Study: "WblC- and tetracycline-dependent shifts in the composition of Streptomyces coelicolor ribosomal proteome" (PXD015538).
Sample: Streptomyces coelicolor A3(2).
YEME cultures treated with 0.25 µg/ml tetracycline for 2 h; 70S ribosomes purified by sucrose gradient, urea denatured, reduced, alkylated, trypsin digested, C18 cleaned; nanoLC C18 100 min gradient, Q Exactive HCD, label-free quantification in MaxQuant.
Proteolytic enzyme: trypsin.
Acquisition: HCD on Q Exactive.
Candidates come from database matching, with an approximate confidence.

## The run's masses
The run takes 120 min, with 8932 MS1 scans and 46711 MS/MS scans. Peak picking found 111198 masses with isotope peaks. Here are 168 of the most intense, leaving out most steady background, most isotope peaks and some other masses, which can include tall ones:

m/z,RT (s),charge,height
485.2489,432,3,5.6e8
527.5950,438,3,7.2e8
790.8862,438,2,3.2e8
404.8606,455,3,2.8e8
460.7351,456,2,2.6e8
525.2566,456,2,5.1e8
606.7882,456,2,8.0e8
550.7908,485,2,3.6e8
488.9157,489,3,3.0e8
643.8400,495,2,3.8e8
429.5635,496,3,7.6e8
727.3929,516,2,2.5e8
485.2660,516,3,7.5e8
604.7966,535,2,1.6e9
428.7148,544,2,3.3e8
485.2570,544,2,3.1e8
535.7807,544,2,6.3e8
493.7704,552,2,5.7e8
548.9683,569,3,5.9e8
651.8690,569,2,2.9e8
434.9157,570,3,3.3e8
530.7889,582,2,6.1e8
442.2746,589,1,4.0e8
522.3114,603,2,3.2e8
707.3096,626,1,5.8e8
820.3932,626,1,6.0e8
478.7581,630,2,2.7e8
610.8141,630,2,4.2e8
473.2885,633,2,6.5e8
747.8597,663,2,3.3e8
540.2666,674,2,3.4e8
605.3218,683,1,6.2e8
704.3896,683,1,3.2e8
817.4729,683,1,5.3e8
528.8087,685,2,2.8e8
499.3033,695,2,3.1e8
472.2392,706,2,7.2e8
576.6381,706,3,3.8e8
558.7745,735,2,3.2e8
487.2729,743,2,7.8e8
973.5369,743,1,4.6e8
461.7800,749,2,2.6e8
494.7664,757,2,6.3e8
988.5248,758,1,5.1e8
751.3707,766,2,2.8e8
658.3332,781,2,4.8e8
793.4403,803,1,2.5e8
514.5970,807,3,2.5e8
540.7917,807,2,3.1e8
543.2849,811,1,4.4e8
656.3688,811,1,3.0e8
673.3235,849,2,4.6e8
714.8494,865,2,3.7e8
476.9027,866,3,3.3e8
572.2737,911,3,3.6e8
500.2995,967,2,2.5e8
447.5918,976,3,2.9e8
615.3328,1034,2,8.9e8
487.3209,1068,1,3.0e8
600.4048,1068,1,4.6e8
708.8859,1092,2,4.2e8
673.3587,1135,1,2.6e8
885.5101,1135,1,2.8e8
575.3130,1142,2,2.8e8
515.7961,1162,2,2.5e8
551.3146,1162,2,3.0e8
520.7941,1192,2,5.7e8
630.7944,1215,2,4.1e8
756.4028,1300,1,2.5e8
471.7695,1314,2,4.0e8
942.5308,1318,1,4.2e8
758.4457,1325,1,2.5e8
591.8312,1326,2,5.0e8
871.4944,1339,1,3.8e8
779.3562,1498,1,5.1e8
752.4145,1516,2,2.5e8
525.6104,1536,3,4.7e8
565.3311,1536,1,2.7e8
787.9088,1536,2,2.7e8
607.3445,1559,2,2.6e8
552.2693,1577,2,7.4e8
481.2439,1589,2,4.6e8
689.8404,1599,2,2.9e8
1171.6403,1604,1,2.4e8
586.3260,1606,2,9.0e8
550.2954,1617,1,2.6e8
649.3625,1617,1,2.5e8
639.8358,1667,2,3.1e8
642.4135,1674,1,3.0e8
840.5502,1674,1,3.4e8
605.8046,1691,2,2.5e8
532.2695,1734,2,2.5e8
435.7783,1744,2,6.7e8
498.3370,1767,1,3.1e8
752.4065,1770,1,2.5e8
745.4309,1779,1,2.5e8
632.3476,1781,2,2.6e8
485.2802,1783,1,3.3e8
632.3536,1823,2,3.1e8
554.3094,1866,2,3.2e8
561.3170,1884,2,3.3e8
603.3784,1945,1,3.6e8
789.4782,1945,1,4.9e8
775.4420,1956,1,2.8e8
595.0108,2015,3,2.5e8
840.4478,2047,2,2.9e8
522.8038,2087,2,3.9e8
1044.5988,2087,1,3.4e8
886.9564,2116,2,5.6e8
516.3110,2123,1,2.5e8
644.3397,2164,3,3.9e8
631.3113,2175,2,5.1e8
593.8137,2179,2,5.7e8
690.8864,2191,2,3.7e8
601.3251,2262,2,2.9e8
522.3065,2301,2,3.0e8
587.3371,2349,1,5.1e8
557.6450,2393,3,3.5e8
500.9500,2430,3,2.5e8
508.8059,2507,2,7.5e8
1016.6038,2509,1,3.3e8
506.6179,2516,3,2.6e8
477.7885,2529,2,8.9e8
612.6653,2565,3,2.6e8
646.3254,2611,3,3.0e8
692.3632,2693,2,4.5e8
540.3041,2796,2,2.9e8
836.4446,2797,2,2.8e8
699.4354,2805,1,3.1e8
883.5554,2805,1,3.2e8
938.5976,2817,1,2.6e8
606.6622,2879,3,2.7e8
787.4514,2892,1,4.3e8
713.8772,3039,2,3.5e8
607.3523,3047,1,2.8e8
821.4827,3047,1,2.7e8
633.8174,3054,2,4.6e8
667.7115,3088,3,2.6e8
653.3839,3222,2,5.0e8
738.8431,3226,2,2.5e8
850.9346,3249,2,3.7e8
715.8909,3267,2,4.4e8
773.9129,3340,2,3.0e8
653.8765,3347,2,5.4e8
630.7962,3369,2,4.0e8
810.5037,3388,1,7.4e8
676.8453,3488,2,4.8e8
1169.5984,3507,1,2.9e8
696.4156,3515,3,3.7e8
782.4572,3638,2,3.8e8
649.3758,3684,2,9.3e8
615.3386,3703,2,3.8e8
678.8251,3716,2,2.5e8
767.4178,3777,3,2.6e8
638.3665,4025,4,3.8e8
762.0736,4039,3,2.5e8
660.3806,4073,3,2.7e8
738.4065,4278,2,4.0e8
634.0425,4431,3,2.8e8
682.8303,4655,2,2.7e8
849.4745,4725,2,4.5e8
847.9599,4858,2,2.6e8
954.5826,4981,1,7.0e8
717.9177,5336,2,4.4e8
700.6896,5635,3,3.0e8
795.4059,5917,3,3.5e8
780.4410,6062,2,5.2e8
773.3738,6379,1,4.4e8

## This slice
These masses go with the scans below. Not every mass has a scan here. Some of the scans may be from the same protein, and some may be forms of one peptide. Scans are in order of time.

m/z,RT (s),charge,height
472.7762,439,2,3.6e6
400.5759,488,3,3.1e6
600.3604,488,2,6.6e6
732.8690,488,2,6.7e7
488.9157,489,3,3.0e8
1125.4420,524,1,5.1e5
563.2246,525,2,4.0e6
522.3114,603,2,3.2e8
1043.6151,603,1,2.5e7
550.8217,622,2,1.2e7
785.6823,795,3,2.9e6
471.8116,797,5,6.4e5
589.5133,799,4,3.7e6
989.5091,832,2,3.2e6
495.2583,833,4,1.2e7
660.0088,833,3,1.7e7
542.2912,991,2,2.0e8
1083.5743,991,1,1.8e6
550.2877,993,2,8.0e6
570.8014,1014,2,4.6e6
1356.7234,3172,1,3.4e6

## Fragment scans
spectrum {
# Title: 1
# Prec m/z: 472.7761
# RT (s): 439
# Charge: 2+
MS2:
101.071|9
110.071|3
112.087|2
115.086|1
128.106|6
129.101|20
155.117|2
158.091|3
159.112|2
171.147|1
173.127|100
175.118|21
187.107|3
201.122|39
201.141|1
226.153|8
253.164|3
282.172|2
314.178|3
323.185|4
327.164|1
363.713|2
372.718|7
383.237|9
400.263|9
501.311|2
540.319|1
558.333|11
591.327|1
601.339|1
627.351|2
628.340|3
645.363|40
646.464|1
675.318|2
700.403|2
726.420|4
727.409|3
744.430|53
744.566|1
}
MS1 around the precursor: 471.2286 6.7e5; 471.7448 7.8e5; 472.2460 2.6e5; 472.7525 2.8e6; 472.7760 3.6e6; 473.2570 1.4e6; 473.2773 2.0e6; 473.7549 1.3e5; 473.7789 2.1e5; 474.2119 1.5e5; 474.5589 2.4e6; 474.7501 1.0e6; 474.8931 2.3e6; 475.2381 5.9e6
Peak assignments: {"173.127": "a2", "744.430": "y7", "645.363": "y6", "201.122": "b2", "175.118": "y1", "558.333": "y5", "400.263": "y3", "383.237": "y3-NH3", "226.153": "internal PK", "372.718": "y7²⁺", "323.185": "y6²⁺", "726.420": "y7-H2O", "727.409": "y7-NH3", "187.107": "internal VS", "628.340": "y6-NH3", "314.178": "y6-H2O²⁺", "158.091": "y1-NH3", "627.351": "y6-H2O", "159.112": "internal VS-CO", "363.713": "y7-H2O²⁺", "501.311": "y4", "112.087": "immonium R-NH3", "540.319": "y5-H2O"}
Peptide candidates: {"TVVSGTPKR": "confident, 99%"}
From: Large ribosomal subunit protein bL28A (rpmB1, Q9ZBR5)

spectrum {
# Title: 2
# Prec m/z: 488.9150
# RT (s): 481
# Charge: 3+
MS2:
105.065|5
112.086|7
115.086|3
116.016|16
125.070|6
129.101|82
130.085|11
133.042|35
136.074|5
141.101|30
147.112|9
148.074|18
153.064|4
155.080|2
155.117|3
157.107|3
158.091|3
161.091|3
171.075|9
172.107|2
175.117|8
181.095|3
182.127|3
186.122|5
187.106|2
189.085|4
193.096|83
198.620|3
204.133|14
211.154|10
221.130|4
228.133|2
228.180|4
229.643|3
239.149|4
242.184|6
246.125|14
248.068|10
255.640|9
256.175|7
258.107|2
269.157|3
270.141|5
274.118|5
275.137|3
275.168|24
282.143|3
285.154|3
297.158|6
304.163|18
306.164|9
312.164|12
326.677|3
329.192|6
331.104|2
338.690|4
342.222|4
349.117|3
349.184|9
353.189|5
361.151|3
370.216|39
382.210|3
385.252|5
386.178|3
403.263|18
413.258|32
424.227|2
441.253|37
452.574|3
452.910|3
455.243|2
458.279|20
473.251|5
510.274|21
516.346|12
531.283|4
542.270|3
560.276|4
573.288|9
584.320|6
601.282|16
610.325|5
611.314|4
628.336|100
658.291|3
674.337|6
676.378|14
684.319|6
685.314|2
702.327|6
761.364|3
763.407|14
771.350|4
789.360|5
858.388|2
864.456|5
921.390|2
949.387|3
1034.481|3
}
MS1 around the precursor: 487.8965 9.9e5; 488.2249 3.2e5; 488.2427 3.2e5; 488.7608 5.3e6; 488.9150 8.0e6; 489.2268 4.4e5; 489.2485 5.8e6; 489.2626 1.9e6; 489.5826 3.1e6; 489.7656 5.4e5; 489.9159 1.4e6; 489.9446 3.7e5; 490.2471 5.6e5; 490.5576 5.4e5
Peak assignments: {"129.101": "y1-H2O", "370.216": "b3", "441.253": "b4", "133.042": "immonium C(cam)", "413.258": "a4", "275.168": "y3", "403.263": "y4", "601.282": "b5", "676.378": "y6", "204.133": "y2", "763.407": "y7", "516.346": "y5", "130.085": "y1-NH3", "147.112": "y1", "573.288": "a5", "256.175": "b2", "112.086": "immonium R-NH3", "702.327": "b6", "674.337": "a6", "684.319": "b6-H2O", "864.456": "y8", "385.252": "y4-H2O", "473.251": "internal C[Carbamidomethyl]IKA", "789.360": "b7", "186.122": "y2-H2O", "353.189": "b3-NH3", "342.222": "a3", "771.350": "b7-H2O", "228.180": "a2", "221.130": "b4²⁺", "338.690": "y6²⁺", "239.149": "b2-NH3", "949.387": "b8", "361.151": "internal SC[Carbamidomethyl]I", "386.178": "b7-H2O²⁺", "285.154": "internal VNA", "761.364": "a7", "349.117": "internal C[Carbamidomethyl]TS", "382.210": "y7²⁺", "921.390": "a8", "187.106": "y2-NH3", "424.227": "b4-NH3", "331.104": "internal C[Carbamidomethyl]TS-H2O"}
Peptide candidates: {"RVNAC[Carbamidomethyl]TSC[Carbamidomethyl]IKAGK": "confident, 99%"}
From: Large ribosomal subunit protein bL28A (rpmB1, Q9ZBR5)

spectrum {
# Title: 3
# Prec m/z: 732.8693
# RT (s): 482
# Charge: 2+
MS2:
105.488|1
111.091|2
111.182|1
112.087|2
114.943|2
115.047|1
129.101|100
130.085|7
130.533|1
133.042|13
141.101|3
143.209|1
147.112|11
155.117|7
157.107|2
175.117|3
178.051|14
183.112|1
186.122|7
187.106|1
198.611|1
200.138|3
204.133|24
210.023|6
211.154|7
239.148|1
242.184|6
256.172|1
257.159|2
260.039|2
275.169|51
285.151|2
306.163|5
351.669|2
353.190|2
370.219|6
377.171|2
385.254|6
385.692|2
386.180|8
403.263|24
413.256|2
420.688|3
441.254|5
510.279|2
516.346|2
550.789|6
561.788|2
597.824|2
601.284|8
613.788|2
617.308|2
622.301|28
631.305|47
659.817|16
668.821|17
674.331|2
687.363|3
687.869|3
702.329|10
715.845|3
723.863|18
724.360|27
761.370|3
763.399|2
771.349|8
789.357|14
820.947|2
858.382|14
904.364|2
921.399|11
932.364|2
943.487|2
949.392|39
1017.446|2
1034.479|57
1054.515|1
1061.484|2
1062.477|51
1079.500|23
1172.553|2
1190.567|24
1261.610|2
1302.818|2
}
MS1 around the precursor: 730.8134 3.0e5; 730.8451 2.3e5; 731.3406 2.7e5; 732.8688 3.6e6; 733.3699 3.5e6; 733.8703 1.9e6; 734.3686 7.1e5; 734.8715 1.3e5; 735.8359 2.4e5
The same neutral mass as scan 2, in a different charge state and at about the same time. The peaks in common include scan 2's b7, b8, y1, y2, y3, y4, y5 and y7.
Peak assignments: {"129.101": "y1-H2O", "1034.479": "a9", "1062.477": "b9", "275.169": "y3", "631.305": "b11²⁺", "949.392": "b8", "622.301": "b11-H2O²⁺", "724.360": "precursor-NH3²⁺", "204.133": "y2", "403.263": "y4", "1190.567": "b10", "723.863": "precursor-H2O²⁺", "659.817": "b12²⁺", "789.357": "b7", "133.042": "immonium C(cam)", "147.112": "y1", "921.399": "a8", "702.329": "b6", "386.180": "b7-H2O²⁺", "771.349": "b7-H2O", "601.284": "b5", "186.122": "y2-H2O", "130.085": "y1-NH3", "242.184": "internal IK", "385.254": "y4-H2O", "370.219": "b3", "441.254": "b4", "761.370": "a7", "200.138": "internal KA", "112.087": "immonium R-NH3", "285.151": "internal VNA", "1261.610": "b11", "1172.553": "b10-H2O", "257.159": "y3-H2O", "516.346": "y5", "351.669": "b6²⁺", "932.364": "b8-NH3", "413.256": "a4", "763.399": "y7", "353.190": "b3-NH3", "674.331": "a6", "239.148": "b2-NH3", "187.106": "y2-NH3", "256.172": "b2"}
Peptide candidates: {"RVNAC[Carbamidomethyl]TSC[Carbamidomethyl]IKAGK": "confident, 99%"}
From: Large ribosomal subunit protein bL28A (rpmB1, Q9ZBR5)

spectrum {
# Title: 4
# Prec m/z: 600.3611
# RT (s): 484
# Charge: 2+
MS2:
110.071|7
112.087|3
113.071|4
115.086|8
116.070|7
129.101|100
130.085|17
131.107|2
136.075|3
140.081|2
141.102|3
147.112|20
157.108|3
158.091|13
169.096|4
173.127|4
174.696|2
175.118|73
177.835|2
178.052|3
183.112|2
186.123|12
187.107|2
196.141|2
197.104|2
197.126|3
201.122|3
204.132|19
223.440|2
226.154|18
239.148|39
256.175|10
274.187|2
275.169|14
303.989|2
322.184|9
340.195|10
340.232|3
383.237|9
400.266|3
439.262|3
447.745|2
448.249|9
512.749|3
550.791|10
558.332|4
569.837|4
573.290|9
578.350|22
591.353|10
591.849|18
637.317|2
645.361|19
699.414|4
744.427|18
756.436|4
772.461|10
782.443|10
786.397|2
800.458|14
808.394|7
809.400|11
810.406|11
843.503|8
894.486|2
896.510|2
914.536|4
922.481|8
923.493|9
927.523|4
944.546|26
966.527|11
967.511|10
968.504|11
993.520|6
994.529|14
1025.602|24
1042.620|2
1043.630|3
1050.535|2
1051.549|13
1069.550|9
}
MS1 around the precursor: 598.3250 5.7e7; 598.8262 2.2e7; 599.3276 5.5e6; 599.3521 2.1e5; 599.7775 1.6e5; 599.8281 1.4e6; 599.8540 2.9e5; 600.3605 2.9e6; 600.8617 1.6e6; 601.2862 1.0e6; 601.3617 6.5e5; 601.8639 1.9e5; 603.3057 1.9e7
Compared with scan 1, this peptide measures about 255.17 Da heavier. The peaks in common include that scan's y1, y3, y5, y6 and y7.
Peak assignments: {"175.118": "y1", "239.148": "b2-NH3", "944.546": "y9", "1025.602": "b10", "645.361": "y6", "591.849": "precursor-NH3²⁺", "744.427": "y7", "800.458": "b8", "158.091": "y1-NH3", "591.353": "precursor-H2O²⁺", "256.175": "b2", "340.195": "b3-NH3", "782.443": "b8-H2O", "772.461": "a8", "383.237": "y3-NH3", "843.503": "y8", "927.523": "y9-NH3", "558.332": "y5", "699.414": "b7", "400.266": "y3", "439.262": "b4-NH3", "112.087": "immonium R-NH3", "157.108": "y1-H2O"}
Peptide candidates: {"VRTVVSGTPKR": "confident, 99%"}
From: Large ribosomal subunit protein bL28A (rpmB1, Q9ZBR5)

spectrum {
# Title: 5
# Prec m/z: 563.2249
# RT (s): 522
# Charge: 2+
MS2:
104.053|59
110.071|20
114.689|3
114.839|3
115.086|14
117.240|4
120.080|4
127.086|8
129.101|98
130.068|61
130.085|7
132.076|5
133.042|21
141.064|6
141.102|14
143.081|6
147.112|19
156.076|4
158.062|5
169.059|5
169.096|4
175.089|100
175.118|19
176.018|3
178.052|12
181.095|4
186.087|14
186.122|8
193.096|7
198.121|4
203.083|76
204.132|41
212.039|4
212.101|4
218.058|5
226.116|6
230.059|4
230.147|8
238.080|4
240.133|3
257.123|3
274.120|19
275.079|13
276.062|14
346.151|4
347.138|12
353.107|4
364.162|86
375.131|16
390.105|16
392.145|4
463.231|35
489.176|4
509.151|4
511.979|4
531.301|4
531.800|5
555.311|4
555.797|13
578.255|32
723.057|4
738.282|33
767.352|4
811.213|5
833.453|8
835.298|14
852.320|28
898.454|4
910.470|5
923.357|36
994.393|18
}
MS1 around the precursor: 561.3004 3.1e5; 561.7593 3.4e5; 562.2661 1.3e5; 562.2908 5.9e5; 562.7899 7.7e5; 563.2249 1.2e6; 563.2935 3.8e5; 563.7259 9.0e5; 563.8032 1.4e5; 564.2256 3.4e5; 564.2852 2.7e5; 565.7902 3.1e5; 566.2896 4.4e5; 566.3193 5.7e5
Peak assignments: {"175.089": "a2", "129.101": "y1-H2O", "364.162": "y3", "203.083": "b2", "104.053": "immonium M", "204.132": "y2", "923.357": "y8", "463.231": "y4", "738.282": "y6", "578.255": "y5", "852.320": "y7", "133.042": "immonium C(cam)", "147.112": "y1", "274.120": "b3", "994.393": "y9", "390.105": "internal NC[Carbamidomethyl]D", "375.131": "internal C[Carbamidomethyl]DV", "835.298": "y7-NH3", "115.086": "internal AA-CO", "186.087": "internal AN", "276.062": "internal C[Carbamidomethyl]D", "275.079": "internal NC[Carbamidomethyl]", "347.138": "y3-NH3", "186.122": "y2-H2O", "130.085": "y1-NH3", "143.081": "internal AA", "218.058": "internal C[Carbamidomethyl]G", "346.151": "y3-H2O", "257.123": "internal AAN"}
Peptide candidates: {"MAANC[Carbamidomethyl]DVC[Carbamidomethyl]GK": "confident, 99%"}
From: Large ribosomal subunit protein bL28A (rpmB1, Q9ZBR5)

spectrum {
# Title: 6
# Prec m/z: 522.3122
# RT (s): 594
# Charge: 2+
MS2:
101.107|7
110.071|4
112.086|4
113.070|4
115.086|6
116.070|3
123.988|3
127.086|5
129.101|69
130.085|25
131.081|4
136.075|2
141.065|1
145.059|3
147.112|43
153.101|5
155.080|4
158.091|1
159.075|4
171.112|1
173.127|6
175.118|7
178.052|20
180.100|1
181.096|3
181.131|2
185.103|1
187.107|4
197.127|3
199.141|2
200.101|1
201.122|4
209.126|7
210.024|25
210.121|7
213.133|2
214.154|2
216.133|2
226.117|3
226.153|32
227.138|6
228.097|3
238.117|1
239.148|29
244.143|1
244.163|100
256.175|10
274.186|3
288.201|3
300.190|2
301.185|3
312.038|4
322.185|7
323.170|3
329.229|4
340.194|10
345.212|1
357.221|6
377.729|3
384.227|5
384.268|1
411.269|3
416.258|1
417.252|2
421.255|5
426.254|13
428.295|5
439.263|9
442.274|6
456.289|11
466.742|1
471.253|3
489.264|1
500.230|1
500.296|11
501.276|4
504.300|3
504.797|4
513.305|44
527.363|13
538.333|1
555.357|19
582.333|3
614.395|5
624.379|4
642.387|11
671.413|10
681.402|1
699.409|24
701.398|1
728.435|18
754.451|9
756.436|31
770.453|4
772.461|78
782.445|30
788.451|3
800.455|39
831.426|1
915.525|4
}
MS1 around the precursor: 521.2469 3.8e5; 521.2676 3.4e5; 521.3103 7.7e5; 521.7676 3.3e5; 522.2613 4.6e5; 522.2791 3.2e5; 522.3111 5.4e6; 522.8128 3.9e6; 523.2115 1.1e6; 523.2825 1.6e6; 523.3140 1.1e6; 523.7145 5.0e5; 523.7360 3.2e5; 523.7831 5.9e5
Relative to scan 4, this peptide measures about 156.10 Da lighter. The peaks in common include that scan's b2, b7 and b8. Shifted by that mass: that scan's y3 to 244.163 (y2 here), y6 to 489.264 (y5 here), y9 to 788.451 (y8 here).
Peak assignments: {"244.163": "y2", "772.461": "a8", "129.101": "y1-H2O", "513.305": "precursor-H2O²⁺", "147.112": "y1", "800.455": "b8", "226.153": "y2-H2O", "782.445": "b8-H2O", "239.148": "b2-NH3", "130.085": "y1-NH3", "699.409": "b7", "555.357": "b5", "527.363": "a5", "456.289": "b4", "642.387": "b6", "671.413": "a7", "340.194": "b3-NH3", "256.175": "b2", "439.263": "b4-NH3", "101.107": "immonium K", "357.221": "b3", "173.127": "internal TV-CO", "227.138": "y2-NH3", "428.295": "a4", "614.395": "a6", "624.379": "b6-H2O", "187.107": "internal VS", "131.081": "internal GT-CO", "159.075": "internal GT", "112.086": "immonium R-NH3", "201.122": "internal TV", "329.229": "a3", "788.451": "y8", "471.253": "y5-H2O", "145.059": "internal SG", "199.141": "internal VV", "300.190": "internal TVV", "538.333": "b5-NH3", "681.402": "b7-H2O", "345.212": "y3", "141.065": "internal GT-H2O", "489.264": "y5"}
Peptide candidates: {"VRTVVSGTPK": "confident, 99%"}
From: Large ribosomal subunit protein bL28A (rpmB1, Q9ZBR5)

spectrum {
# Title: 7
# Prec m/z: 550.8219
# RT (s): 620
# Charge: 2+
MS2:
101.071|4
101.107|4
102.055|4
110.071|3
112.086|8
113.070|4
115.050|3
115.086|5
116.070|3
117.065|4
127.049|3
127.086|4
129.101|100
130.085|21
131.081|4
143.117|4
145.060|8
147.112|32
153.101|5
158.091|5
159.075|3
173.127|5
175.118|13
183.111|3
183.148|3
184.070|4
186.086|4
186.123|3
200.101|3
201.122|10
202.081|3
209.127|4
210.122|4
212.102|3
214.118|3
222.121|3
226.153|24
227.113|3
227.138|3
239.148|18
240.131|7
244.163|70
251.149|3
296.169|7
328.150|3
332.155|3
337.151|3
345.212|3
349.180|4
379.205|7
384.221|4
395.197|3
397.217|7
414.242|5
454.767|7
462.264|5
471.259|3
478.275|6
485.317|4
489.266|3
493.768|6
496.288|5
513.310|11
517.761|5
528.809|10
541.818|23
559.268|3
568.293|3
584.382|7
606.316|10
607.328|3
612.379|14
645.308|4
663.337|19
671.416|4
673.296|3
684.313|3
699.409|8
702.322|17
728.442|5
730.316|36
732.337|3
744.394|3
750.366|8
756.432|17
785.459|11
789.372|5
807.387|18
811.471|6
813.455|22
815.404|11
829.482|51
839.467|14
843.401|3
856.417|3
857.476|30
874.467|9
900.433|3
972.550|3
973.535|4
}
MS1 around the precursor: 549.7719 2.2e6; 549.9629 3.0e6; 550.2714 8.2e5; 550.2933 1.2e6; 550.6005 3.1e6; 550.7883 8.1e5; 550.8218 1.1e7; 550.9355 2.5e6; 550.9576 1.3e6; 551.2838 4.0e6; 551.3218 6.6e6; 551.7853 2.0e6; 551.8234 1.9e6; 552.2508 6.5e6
Against scan 6, this peptide measures about 57.02 Da heavier. The peaks in common include that scan's y1, y2, y3 and y5. Moved by the same mass: scan 6's b3 to 414.242, b4 to 513.310, b5 to 612.379, b6 to 699.409, b7 to 756.432.
Peak assignments: {"129.101": "a1", "244.163": "y2", "829.482": "a8", "147.112": "y1", "857.476": "b8", "226.153": "y2-H2O", "541.818": "precursor-H2O²⁺", "130.085": "y1-NH3", "756.432": "b7", "612.379": "b5", "839.467": "b8-H2O", "513.310": "b4", "201.122": "internal TV", "145.060": "internal SG", "699.409": "b6", "112.086": "immonium R-NH3", "397.217": "b3-NH3", "296.169": "b2-NH3", "584.382": "a5", "173.127": "internal TV-CO", "496.288": "b4-NH3", "414.242": "b3", "485.317": "a4", "101.107": "immonium K", "117.065": "internal SG-CO", "384.221": "y4-H2O", "131.081": "internal GT-CO", "671.416": "a6", "159.075": "internal GT", "227.138": "y2-NH3", "345.212": "y3", "489.266": "y5", "127.049": "internal SG-H2O", "183.111": "internal TV-H2O"}
Peptide candidates: {"[Carbamidomethyl]-VRTVVSGTPK": "leaning, 70%"}
From: Large ribosomal subunit protein bL28A (rpmB1, Q9ZBR5), if the peptide is right

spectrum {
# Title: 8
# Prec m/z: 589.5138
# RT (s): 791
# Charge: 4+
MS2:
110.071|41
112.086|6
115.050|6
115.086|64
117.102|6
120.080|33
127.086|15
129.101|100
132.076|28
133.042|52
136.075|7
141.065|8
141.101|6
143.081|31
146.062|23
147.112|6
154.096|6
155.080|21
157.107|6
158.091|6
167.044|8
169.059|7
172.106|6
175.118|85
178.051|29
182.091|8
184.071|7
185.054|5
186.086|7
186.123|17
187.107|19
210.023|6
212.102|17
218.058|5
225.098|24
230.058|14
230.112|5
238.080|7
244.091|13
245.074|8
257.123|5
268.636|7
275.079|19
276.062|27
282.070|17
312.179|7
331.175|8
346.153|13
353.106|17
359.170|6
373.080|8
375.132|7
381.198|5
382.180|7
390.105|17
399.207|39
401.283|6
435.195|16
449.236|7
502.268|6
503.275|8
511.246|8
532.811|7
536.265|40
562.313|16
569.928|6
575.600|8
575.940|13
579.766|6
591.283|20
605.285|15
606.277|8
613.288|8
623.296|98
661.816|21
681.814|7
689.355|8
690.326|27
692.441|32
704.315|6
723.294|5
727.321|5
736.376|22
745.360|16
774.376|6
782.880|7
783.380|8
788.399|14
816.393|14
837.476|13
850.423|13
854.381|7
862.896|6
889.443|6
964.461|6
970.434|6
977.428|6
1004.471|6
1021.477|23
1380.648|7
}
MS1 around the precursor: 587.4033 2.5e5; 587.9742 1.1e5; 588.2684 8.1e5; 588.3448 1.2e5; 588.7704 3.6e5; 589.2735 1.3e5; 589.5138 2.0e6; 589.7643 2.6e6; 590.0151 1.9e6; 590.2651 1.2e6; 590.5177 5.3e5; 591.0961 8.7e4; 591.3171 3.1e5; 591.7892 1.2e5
Peak assignments: {"623.296": "y5", "175.118": "y1", "115.086": "a2", "133.042": "immonium C(cam)", "110.071": "immonium H", "536.265": "y4", "399.207": "y3", "120.080": "immonium F", "143.081": "b2", "690.326": "y13²⁺", "276.062": "internal C[Carbamidomethyl]D", "225.098": "internal SH", "1021.477": "y9", "736.376": "y6", "155.080": "internal GP", "661.816": "y12²⁺", "275.079": "internal NC[Carbamidomethyl]", "390.105": "internal NC[Carbamidomethyl]D", "186.123": "internal GK", "212.102": "internal GPG", "745.360": "y14-H2O²⁺", "605.285": "y5-H2O", "127.086": "internal GP-CO", "575.940": "y16³⁺ M+1", "346.153": "internal C[Carbamidomethyl]GK", "850.423": "y7", "575.600": "y16³⁺", "783.380": "y15²⁺ M+1", "511.246": "y9²⁺", "613.288": "y11²⁺", "606.277": "y5-NH3", "186.086": "internal AN", "375.132": "internal C[Carbamidomethyl]DV", "782.880": "y15²⁺", "312.179": "y2", "681.814": "y13-NH3²⁺", "268.636": "y4²⁺", "854.381": "y16-NH3²⁺", "382.180": "y3-NH3", "862.896": "y16²⁺", "774.376": "y15-NH3²⁺", "158.091": "y1-NH3", "359.170": "internal GPGF", "964.461": "y8", "157.107": "y1-H2O", "112.086": "immonium R-NH3", "257.123": "b3", "218.058": "internal C[Carbamidomethyl]G", "381.198": "y3-H2O"}
Peptide candidates: {"AANC[Carbamidomethyl]DVC[Carbamidomethyl]GKGPGFGNNISHSHR": "confident, 99%"}
From: Large ribosomal subunit protein bL28A (rpmB1, Q9ZBR5)

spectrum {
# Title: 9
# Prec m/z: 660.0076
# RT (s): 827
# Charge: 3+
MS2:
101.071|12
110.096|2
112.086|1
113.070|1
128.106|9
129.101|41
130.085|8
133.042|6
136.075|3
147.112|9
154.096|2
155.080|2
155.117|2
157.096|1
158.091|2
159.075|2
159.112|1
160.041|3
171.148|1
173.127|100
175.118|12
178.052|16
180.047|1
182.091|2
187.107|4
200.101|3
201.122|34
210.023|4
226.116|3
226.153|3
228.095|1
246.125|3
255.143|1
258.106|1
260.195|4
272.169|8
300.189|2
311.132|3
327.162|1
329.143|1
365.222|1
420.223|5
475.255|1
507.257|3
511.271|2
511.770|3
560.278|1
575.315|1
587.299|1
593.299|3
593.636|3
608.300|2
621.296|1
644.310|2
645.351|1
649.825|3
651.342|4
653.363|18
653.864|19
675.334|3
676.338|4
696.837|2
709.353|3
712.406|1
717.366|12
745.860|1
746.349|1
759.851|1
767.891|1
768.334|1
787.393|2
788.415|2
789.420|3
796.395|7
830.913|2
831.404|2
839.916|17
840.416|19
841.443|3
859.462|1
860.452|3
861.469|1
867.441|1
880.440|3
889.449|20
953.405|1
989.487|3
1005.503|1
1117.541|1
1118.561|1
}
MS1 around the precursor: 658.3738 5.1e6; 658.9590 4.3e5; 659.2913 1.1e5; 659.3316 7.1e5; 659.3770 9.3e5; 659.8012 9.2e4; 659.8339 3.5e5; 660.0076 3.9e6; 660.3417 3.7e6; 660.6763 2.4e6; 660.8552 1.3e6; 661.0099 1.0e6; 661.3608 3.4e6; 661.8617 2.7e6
Relative to scan 1, the neutral mass is about 1033.46 Da heavier. Recurring here: that scan's b2. Shifted by that mass, divided by the ion's charge: scan 1's y6²⁺ to 839.916 (y15²⁺ here), y7²⁺ to 889.449 (y16²⁺ here).
Peak assignments: {"173.127": "a2", "129.101": "y1-H2O", "201.122": "b2", "889.449": "y16²⁺", "840.416": "y15²⁺ M+1", "839.916": "y15²⁺", "717.366": "y12²⁺", "147.112": "y1", "130.085": "y1-NH3", "796.395": "y14²⁺", "133.042": "immonium C(cam)", "420.223": "y3", "260.195": "y2", "187.107": "internal VS", "593.636": "y16³⁺ M+1", "880.440": "y16-H2O²⁺", "507.257": "y4", "226.153": "internal PK", "593.299": "y16³⁺", "300.189": "b3", "830.913": "y15-H2O²⁺", "831.404": "y15-NH3²⁺", "608.300": "y5", "787.393": "y14-H2O²⁺", "159.075": "internal GT", "112.086": "immonium R-NH3", "159.112": "internal VS-CO", "953.405": "y8", "768.334": "y6", "767.891": "y13²⁺", "560.278": "y15³⁺"}
Peptide candidates: {"TVVSGTPKRVNAC[Carbamidomethyl]TSC[Carbamidomethyl]IK": "confident, 99%"}
From: Large ribosomal subunit protein bL28A (rpmB1, Q9ZBR5)

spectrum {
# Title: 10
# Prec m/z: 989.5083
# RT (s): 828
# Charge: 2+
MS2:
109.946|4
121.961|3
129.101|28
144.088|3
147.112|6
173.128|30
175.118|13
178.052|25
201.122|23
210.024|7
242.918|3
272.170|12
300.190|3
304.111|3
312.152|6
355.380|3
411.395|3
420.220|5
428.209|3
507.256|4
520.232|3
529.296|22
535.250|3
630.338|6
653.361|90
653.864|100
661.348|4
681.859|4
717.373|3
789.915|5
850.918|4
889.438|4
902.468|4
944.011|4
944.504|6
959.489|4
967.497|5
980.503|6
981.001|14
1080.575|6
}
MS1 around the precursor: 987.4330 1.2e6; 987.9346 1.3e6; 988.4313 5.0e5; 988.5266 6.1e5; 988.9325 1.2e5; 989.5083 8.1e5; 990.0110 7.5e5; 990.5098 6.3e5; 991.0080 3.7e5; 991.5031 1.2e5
The same neutral mass as scan 9, in a different charge state and at about the same time. Recurring here: that scan's b2, b3, y1, y3 and y4.
Peak assignments: {"173.128": "a2", "129.101": "y1-H2O", "201.122": "b2", "981.001": "precursor-NH3²⁺", "980.503": "precursor-H2O²⁺", "147.112": "y1", "420.220": "y3", "507.256": "y4", "300.190": "b3"}
Peptide candidates: {"TVVSGTPKRVNAC[Carbamidomethyl]TSC[Carbamidomethyl]IK": "fairly confident, 90%"}
From: Large ribosomal subunit protein bL28A (rpmB1, Q9ZBR5)

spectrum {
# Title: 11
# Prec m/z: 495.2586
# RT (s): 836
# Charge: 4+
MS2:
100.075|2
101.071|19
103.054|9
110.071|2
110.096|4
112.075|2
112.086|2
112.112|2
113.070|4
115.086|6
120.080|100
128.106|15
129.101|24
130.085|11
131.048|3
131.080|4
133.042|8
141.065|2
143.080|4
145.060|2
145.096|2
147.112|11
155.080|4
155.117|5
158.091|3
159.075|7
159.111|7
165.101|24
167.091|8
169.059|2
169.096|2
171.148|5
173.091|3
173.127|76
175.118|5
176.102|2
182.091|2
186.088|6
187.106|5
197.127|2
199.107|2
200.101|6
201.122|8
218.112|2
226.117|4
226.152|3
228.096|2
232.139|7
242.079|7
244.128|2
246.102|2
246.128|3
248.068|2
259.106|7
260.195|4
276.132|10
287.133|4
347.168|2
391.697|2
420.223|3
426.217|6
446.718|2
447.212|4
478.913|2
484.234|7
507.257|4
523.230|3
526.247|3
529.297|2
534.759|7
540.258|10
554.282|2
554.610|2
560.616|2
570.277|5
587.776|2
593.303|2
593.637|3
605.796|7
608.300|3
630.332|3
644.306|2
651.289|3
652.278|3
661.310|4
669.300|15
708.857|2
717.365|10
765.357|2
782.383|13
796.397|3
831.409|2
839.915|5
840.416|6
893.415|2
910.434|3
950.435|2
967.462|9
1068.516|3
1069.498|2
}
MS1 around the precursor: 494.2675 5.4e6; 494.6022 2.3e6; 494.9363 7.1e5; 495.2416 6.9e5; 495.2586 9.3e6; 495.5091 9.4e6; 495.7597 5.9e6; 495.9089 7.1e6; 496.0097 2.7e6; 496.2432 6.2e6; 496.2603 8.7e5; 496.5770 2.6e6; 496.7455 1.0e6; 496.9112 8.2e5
The same neutral mass as scan 10, in a different charge state and at about the same time. Shared peaks include that scan's b2, y1, y3 and y4.
Peak assignments: {"173.127": "a2", "129.101": "y1-H2O", "130.085": "y1-NH3", "147.112": "y1", "717.365": "y12²⁺", "201.122": "b2", "133.042": "immonium C(cam)", "840.416": "y15²⁺ M+1", "839.915": "y15²⁺", "226.117": "internal VSG-H2O", "260.195": "y2", "507.257": "y4", "608.300": "y5", "593.637": "y16³⁺ M+1", "420.223": "y3", "796.397": "y14²⁺", "593.303": "y16³⁺", "112.086": "immonium R-NH3", "831.409": "y15-NH3²⁺", "244.128": "internal VSG", "708.857": "y12-NH3²⁺"}
Peptide candidates: {"TVVSGTPKRVNAC[Carbamidomethyl]TSC[Carbamidomethyl]IK": "confident, 99%"}
From: Large ribosomal subunit protein bL28A (rpmB1, Q9ZBR5)

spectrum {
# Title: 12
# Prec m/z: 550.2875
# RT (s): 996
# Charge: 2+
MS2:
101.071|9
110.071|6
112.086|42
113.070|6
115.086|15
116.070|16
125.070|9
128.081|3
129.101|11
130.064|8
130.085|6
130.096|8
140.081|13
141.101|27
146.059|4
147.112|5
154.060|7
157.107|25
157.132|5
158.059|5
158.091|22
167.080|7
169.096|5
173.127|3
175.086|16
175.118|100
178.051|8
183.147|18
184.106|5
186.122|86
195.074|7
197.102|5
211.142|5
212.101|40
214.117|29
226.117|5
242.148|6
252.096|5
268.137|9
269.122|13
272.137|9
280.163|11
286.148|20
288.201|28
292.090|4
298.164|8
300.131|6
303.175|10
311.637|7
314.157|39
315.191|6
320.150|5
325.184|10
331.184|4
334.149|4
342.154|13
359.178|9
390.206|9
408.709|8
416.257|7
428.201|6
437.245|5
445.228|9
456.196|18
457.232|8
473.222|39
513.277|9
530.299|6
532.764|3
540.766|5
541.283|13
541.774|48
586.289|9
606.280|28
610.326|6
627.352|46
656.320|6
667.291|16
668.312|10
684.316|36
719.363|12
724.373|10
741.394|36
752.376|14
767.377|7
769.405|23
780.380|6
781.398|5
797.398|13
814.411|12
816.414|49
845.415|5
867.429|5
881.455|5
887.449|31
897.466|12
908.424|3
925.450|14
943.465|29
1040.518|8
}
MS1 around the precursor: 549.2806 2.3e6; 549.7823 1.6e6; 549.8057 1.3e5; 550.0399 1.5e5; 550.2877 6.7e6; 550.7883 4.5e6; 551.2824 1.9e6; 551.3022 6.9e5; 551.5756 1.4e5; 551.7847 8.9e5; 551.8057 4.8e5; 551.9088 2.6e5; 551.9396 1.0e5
Peak assignments: {"175.118": "y1", "541.774": "precursor-NH3²⁺", "627.352": "y5", "112.086": "immonium R-NH3", "473.222": "b3", "741.394": "y6", "684.316": "b5", "943.465": "y7", "157.107": "y1-H2O", "769.405": "a6", "158.091": "y1-NH3", "286.148": "y2-NH3", "456.196": "b3-NH3", "667.291": "b5-NH3", "925.450": "b7", "541.283": "precursor-H2O²⁺", "797.398": "b6", "342.154": "b2-NH3", "897.466": "a7", "325.184": "internal PNI", "724.373": "y6-NH3", "303.175": "y2", "359.178": "b2", "513.277": "y4-NH3", "101.071": "immonium Q", "445.228": "a3", "416.257": "y3", "610.326": "y5-NH3", "656.320": "a5", "530.299": "y4", "331.184": "a2", "334.149": "b5-NH3²⁺", "908.424": "b7-NH3"}
Peptide candidates: {"RW[Oxidation]NPNIQR": "fairly confident, 90%"}
From: Large ribosomal subunit protein bL28A (rpmB1, Q9ZBR5)

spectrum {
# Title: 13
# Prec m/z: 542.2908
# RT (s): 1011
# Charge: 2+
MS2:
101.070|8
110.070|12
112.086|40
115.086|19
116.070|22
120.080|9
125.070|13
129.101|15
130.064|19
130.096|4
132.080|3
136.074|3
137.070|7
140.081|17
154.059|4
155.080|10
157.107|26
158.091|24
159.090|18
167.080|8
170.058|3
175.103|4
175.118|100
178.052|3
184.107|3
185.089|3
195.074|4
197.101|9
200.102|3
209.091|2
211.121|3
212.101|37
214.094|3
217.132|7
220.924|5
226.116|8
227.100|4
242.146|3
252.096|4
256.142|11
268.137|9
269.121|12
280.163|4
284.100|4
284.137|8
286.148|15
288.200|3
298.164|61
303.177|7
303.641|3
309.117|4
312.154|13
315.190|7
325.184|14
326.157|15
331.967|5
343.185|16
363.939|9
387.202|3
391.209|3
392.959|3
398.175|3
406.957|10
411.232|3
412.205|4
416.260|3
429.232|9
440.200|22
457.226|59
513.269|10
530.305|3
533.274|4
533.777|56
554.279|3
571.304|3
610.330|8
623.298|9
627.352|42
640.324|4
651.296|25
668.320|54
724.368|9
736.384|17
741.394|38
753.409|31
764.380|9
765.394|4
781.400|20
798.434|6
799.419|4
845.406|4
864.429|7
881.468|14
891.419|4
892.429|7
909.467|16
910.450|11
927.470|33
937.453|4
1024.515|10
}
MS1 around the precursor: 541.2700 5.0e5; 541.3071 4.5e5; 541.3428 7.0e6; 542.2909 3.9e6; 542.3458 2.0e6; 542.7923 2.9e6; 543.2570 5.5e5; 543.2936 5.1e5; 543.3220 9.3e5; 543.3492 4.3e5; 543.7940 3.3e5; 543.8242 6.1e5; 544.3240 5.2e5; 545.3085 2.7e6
Against scan 12, this peptide measures about 15.99 Da lighter. Recurring here: that scan's y1, y2, y3, y4, y5 and y6. Shifted by that mass: that scan's b2 to 343.185, b3 to 457.226, b5 to 668.320, b6 to 781.400, b7 to 909.467.
Peak assignments: {"175.118": "y1", "457.226": "b3", "533.777": "precursor-NH3²⁺", "668.320": "b5", "627.352": "y5", "112.086": "immonium R-NH3", "741.394": "y6", "212.101": "internal NP", "927.470": "y7", "753.409": "a6", "157.107": "y1-H2O", "651.296": "b5-NH3", "158.091": "y1-NH3", "440.200": "b3-NH3", "781.400": "b6", "159.090": "immonium W", "909.467": "b7", "343.185": "b2", "286.148": "y2-NH3", "326.157": "b2-NH3", "881.468": "a7", "325.184": "internal PNI", "910.450": "y7-NH3", "513.269": "y4-NH3", "724.368": "y6-NH3", "429.232": "a3", "764.380": "b6-NH3", "610.330": "y5-NH3", "101.070": "immonium Q", "315.190": "a2", "892.429": "b7-NH3", "303.177": "y2", "640.324": "a5", "554.279": "b4", "391.209": "b6²⁺", "530.305": "y4", "242.146": "internal IQ", "416.260": "y3", "184.107": "internal NP-CO"}
Peptide candidates: {"RWNPNIQR": "confident, 99%"}
From: Large ribosomal subunit protein bL28A (rpmB1, Q9ZBR5)

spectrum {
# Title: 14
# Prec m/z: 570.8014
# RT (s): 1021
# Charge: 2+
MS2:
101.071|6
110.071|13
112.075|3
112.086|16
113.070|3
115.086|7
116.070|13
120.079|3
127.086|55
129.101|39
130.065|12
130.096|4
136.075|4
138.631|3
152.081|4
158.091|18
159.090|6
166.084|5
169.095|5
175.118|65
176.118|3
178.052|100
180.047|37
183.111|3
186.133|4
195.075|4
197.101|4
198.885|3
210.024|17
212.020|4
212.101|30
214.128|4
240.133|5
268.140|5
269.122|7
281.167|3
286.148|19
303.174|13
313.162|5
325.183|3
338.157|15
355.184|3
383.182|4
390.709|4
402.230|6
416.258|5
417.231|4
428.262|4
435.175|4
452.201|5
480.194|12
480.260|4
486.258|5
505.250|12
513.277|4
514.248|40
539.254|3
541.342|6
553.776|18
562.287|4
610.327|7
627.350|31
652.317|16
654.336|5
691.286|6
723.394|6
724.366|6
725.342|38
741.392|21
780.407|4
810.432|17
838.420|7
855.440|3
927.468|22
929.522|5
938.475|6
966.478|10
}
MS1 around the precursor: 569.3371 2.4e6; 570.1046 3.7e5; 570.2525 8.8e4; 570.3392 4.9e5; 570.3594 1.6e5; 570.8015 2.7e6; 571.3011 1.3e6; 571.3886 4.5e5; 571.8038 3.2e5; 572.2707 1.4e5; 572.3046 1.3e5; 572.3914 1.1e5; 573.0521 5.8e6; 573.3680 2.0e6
Relative to scan 13, the neutral mass is about 57.02 Da heavier. Shared peaks include scan 13's y1, y2, y3, y5, y6 and y7. Moved by the same mass: that scan's b3 to 514.248, b5 to 725.342, b6 to 838.420, b7 to 966.478.
Peak assignments: {"175.118": "y1", "514.248": "b3", "725.342": "b5", "627.350": "y5", "927.468": "y7", "741.392": "y6", "286.148": "y2-NH3", "158.091": "y1-NH3", "810.432": "a6", "112.086": "immonium R-NH3", "303.174": "y2", "966.478": "b7", "838.420": "b6", "610.327": "y5-NH3", "159.090": "immonium W", "724.366": "y6-NH3", "101.071": "immonium Q", "416.258": "y3", "214.128": "b1", "383.182": "b2-NH3", "562.287": "precursor-NH3²⁺", "513.277": "y4-NH3", "186.133": "a1", "325.183": "internal PNI"}
Peptide candidates: {"[Carbamidomethyl]-RWNPNIQR": "fairly confident, 90%"}
From: Large ribosomal subunit protein bL28A (rpmB1, Q9ZBR5)

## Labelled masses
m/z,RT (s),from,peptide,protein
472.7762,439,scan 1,TVVSGTPKR,rpmB1
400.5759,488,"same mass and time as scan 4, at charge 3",VRTVVSGTPKR,rpmB1
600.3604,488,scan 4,VRTVVSGTPKR,rpmB1
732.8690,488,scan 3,RVNAC[Carbamidomethyl]TSC[Carbamidomethyl]IKAGK,rpmB1
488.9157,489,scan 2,RVNAC[Carbamidomethyl]TSC[Carbamidomethyl]IKAGK,rpmB1
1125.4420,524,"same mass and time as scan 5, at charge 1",MAANC[Carbamidomethyl]DVC[Carbamidomethyl]GK,rpmB1
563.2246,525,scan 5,MAANC[Carbamidomethyl]DVC[Carbamidomethyl]GK,rpmB1
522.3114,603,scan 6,VRTVVSGTPK,rpmB1
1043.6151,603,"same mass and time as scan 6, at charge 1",VRTVVSGTPK,rpmB1
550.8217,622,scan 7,[Carbamidomethyl]-VRTVVSGTPK (uncertain),"rpmB1, if the peptide is right"
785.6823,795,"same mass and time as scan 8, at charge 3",AANC[Carbamidomethyl]DVC[Carbamidomethyl]GKGPGFGNNISHSHR,rpmB1
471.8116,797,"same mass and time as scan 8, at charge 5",AANC[Carbamidomethyl]DVC[Carbamidomethyl]GKGPGFGNNISHSHR,rpmB1
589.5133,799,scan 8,AANC[Carbamidomethyl]DVC[Carbamidomethyl]GKGPGFGNNISHSHR,rpmB1
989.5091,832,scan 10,TVVSGTPKRVNAC[Carbamidomethyl]TSC[Carbamidomethyl]IK,rpmB1
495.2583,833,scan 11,TVVSGTPKRVNAC[Carbamidomethyl]TSC[Carbamidomethyl]IK,rpmB1
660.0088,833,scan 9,TVVSGTPKRVNAC[Carbamidomethyl]TSC[Carbamidomethyl]IK,rpmB1
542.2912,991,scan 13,RWNPNIQR,rpmB1
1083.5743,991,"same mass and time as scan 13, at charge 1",RWNPNIQR,rpmB1
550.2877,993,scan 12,RW[Oxidation]NPNIQR,rpmB1
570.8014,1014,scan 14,[Carbamidomethyl]-RWNPNIQR,rpmB1
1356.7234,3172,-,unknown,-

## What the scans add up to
- Scans 1, 2, 3, 4, 5, 6, 8, 9, 10, 11, 12, 13 and 14: 8 peptides of Large ribosomal subunit protein bL28A (rpmB1, Q9ZBR5). These scans cover residues 1-23 and 28-58 of its 61 residues. Scan 7 may belong here too.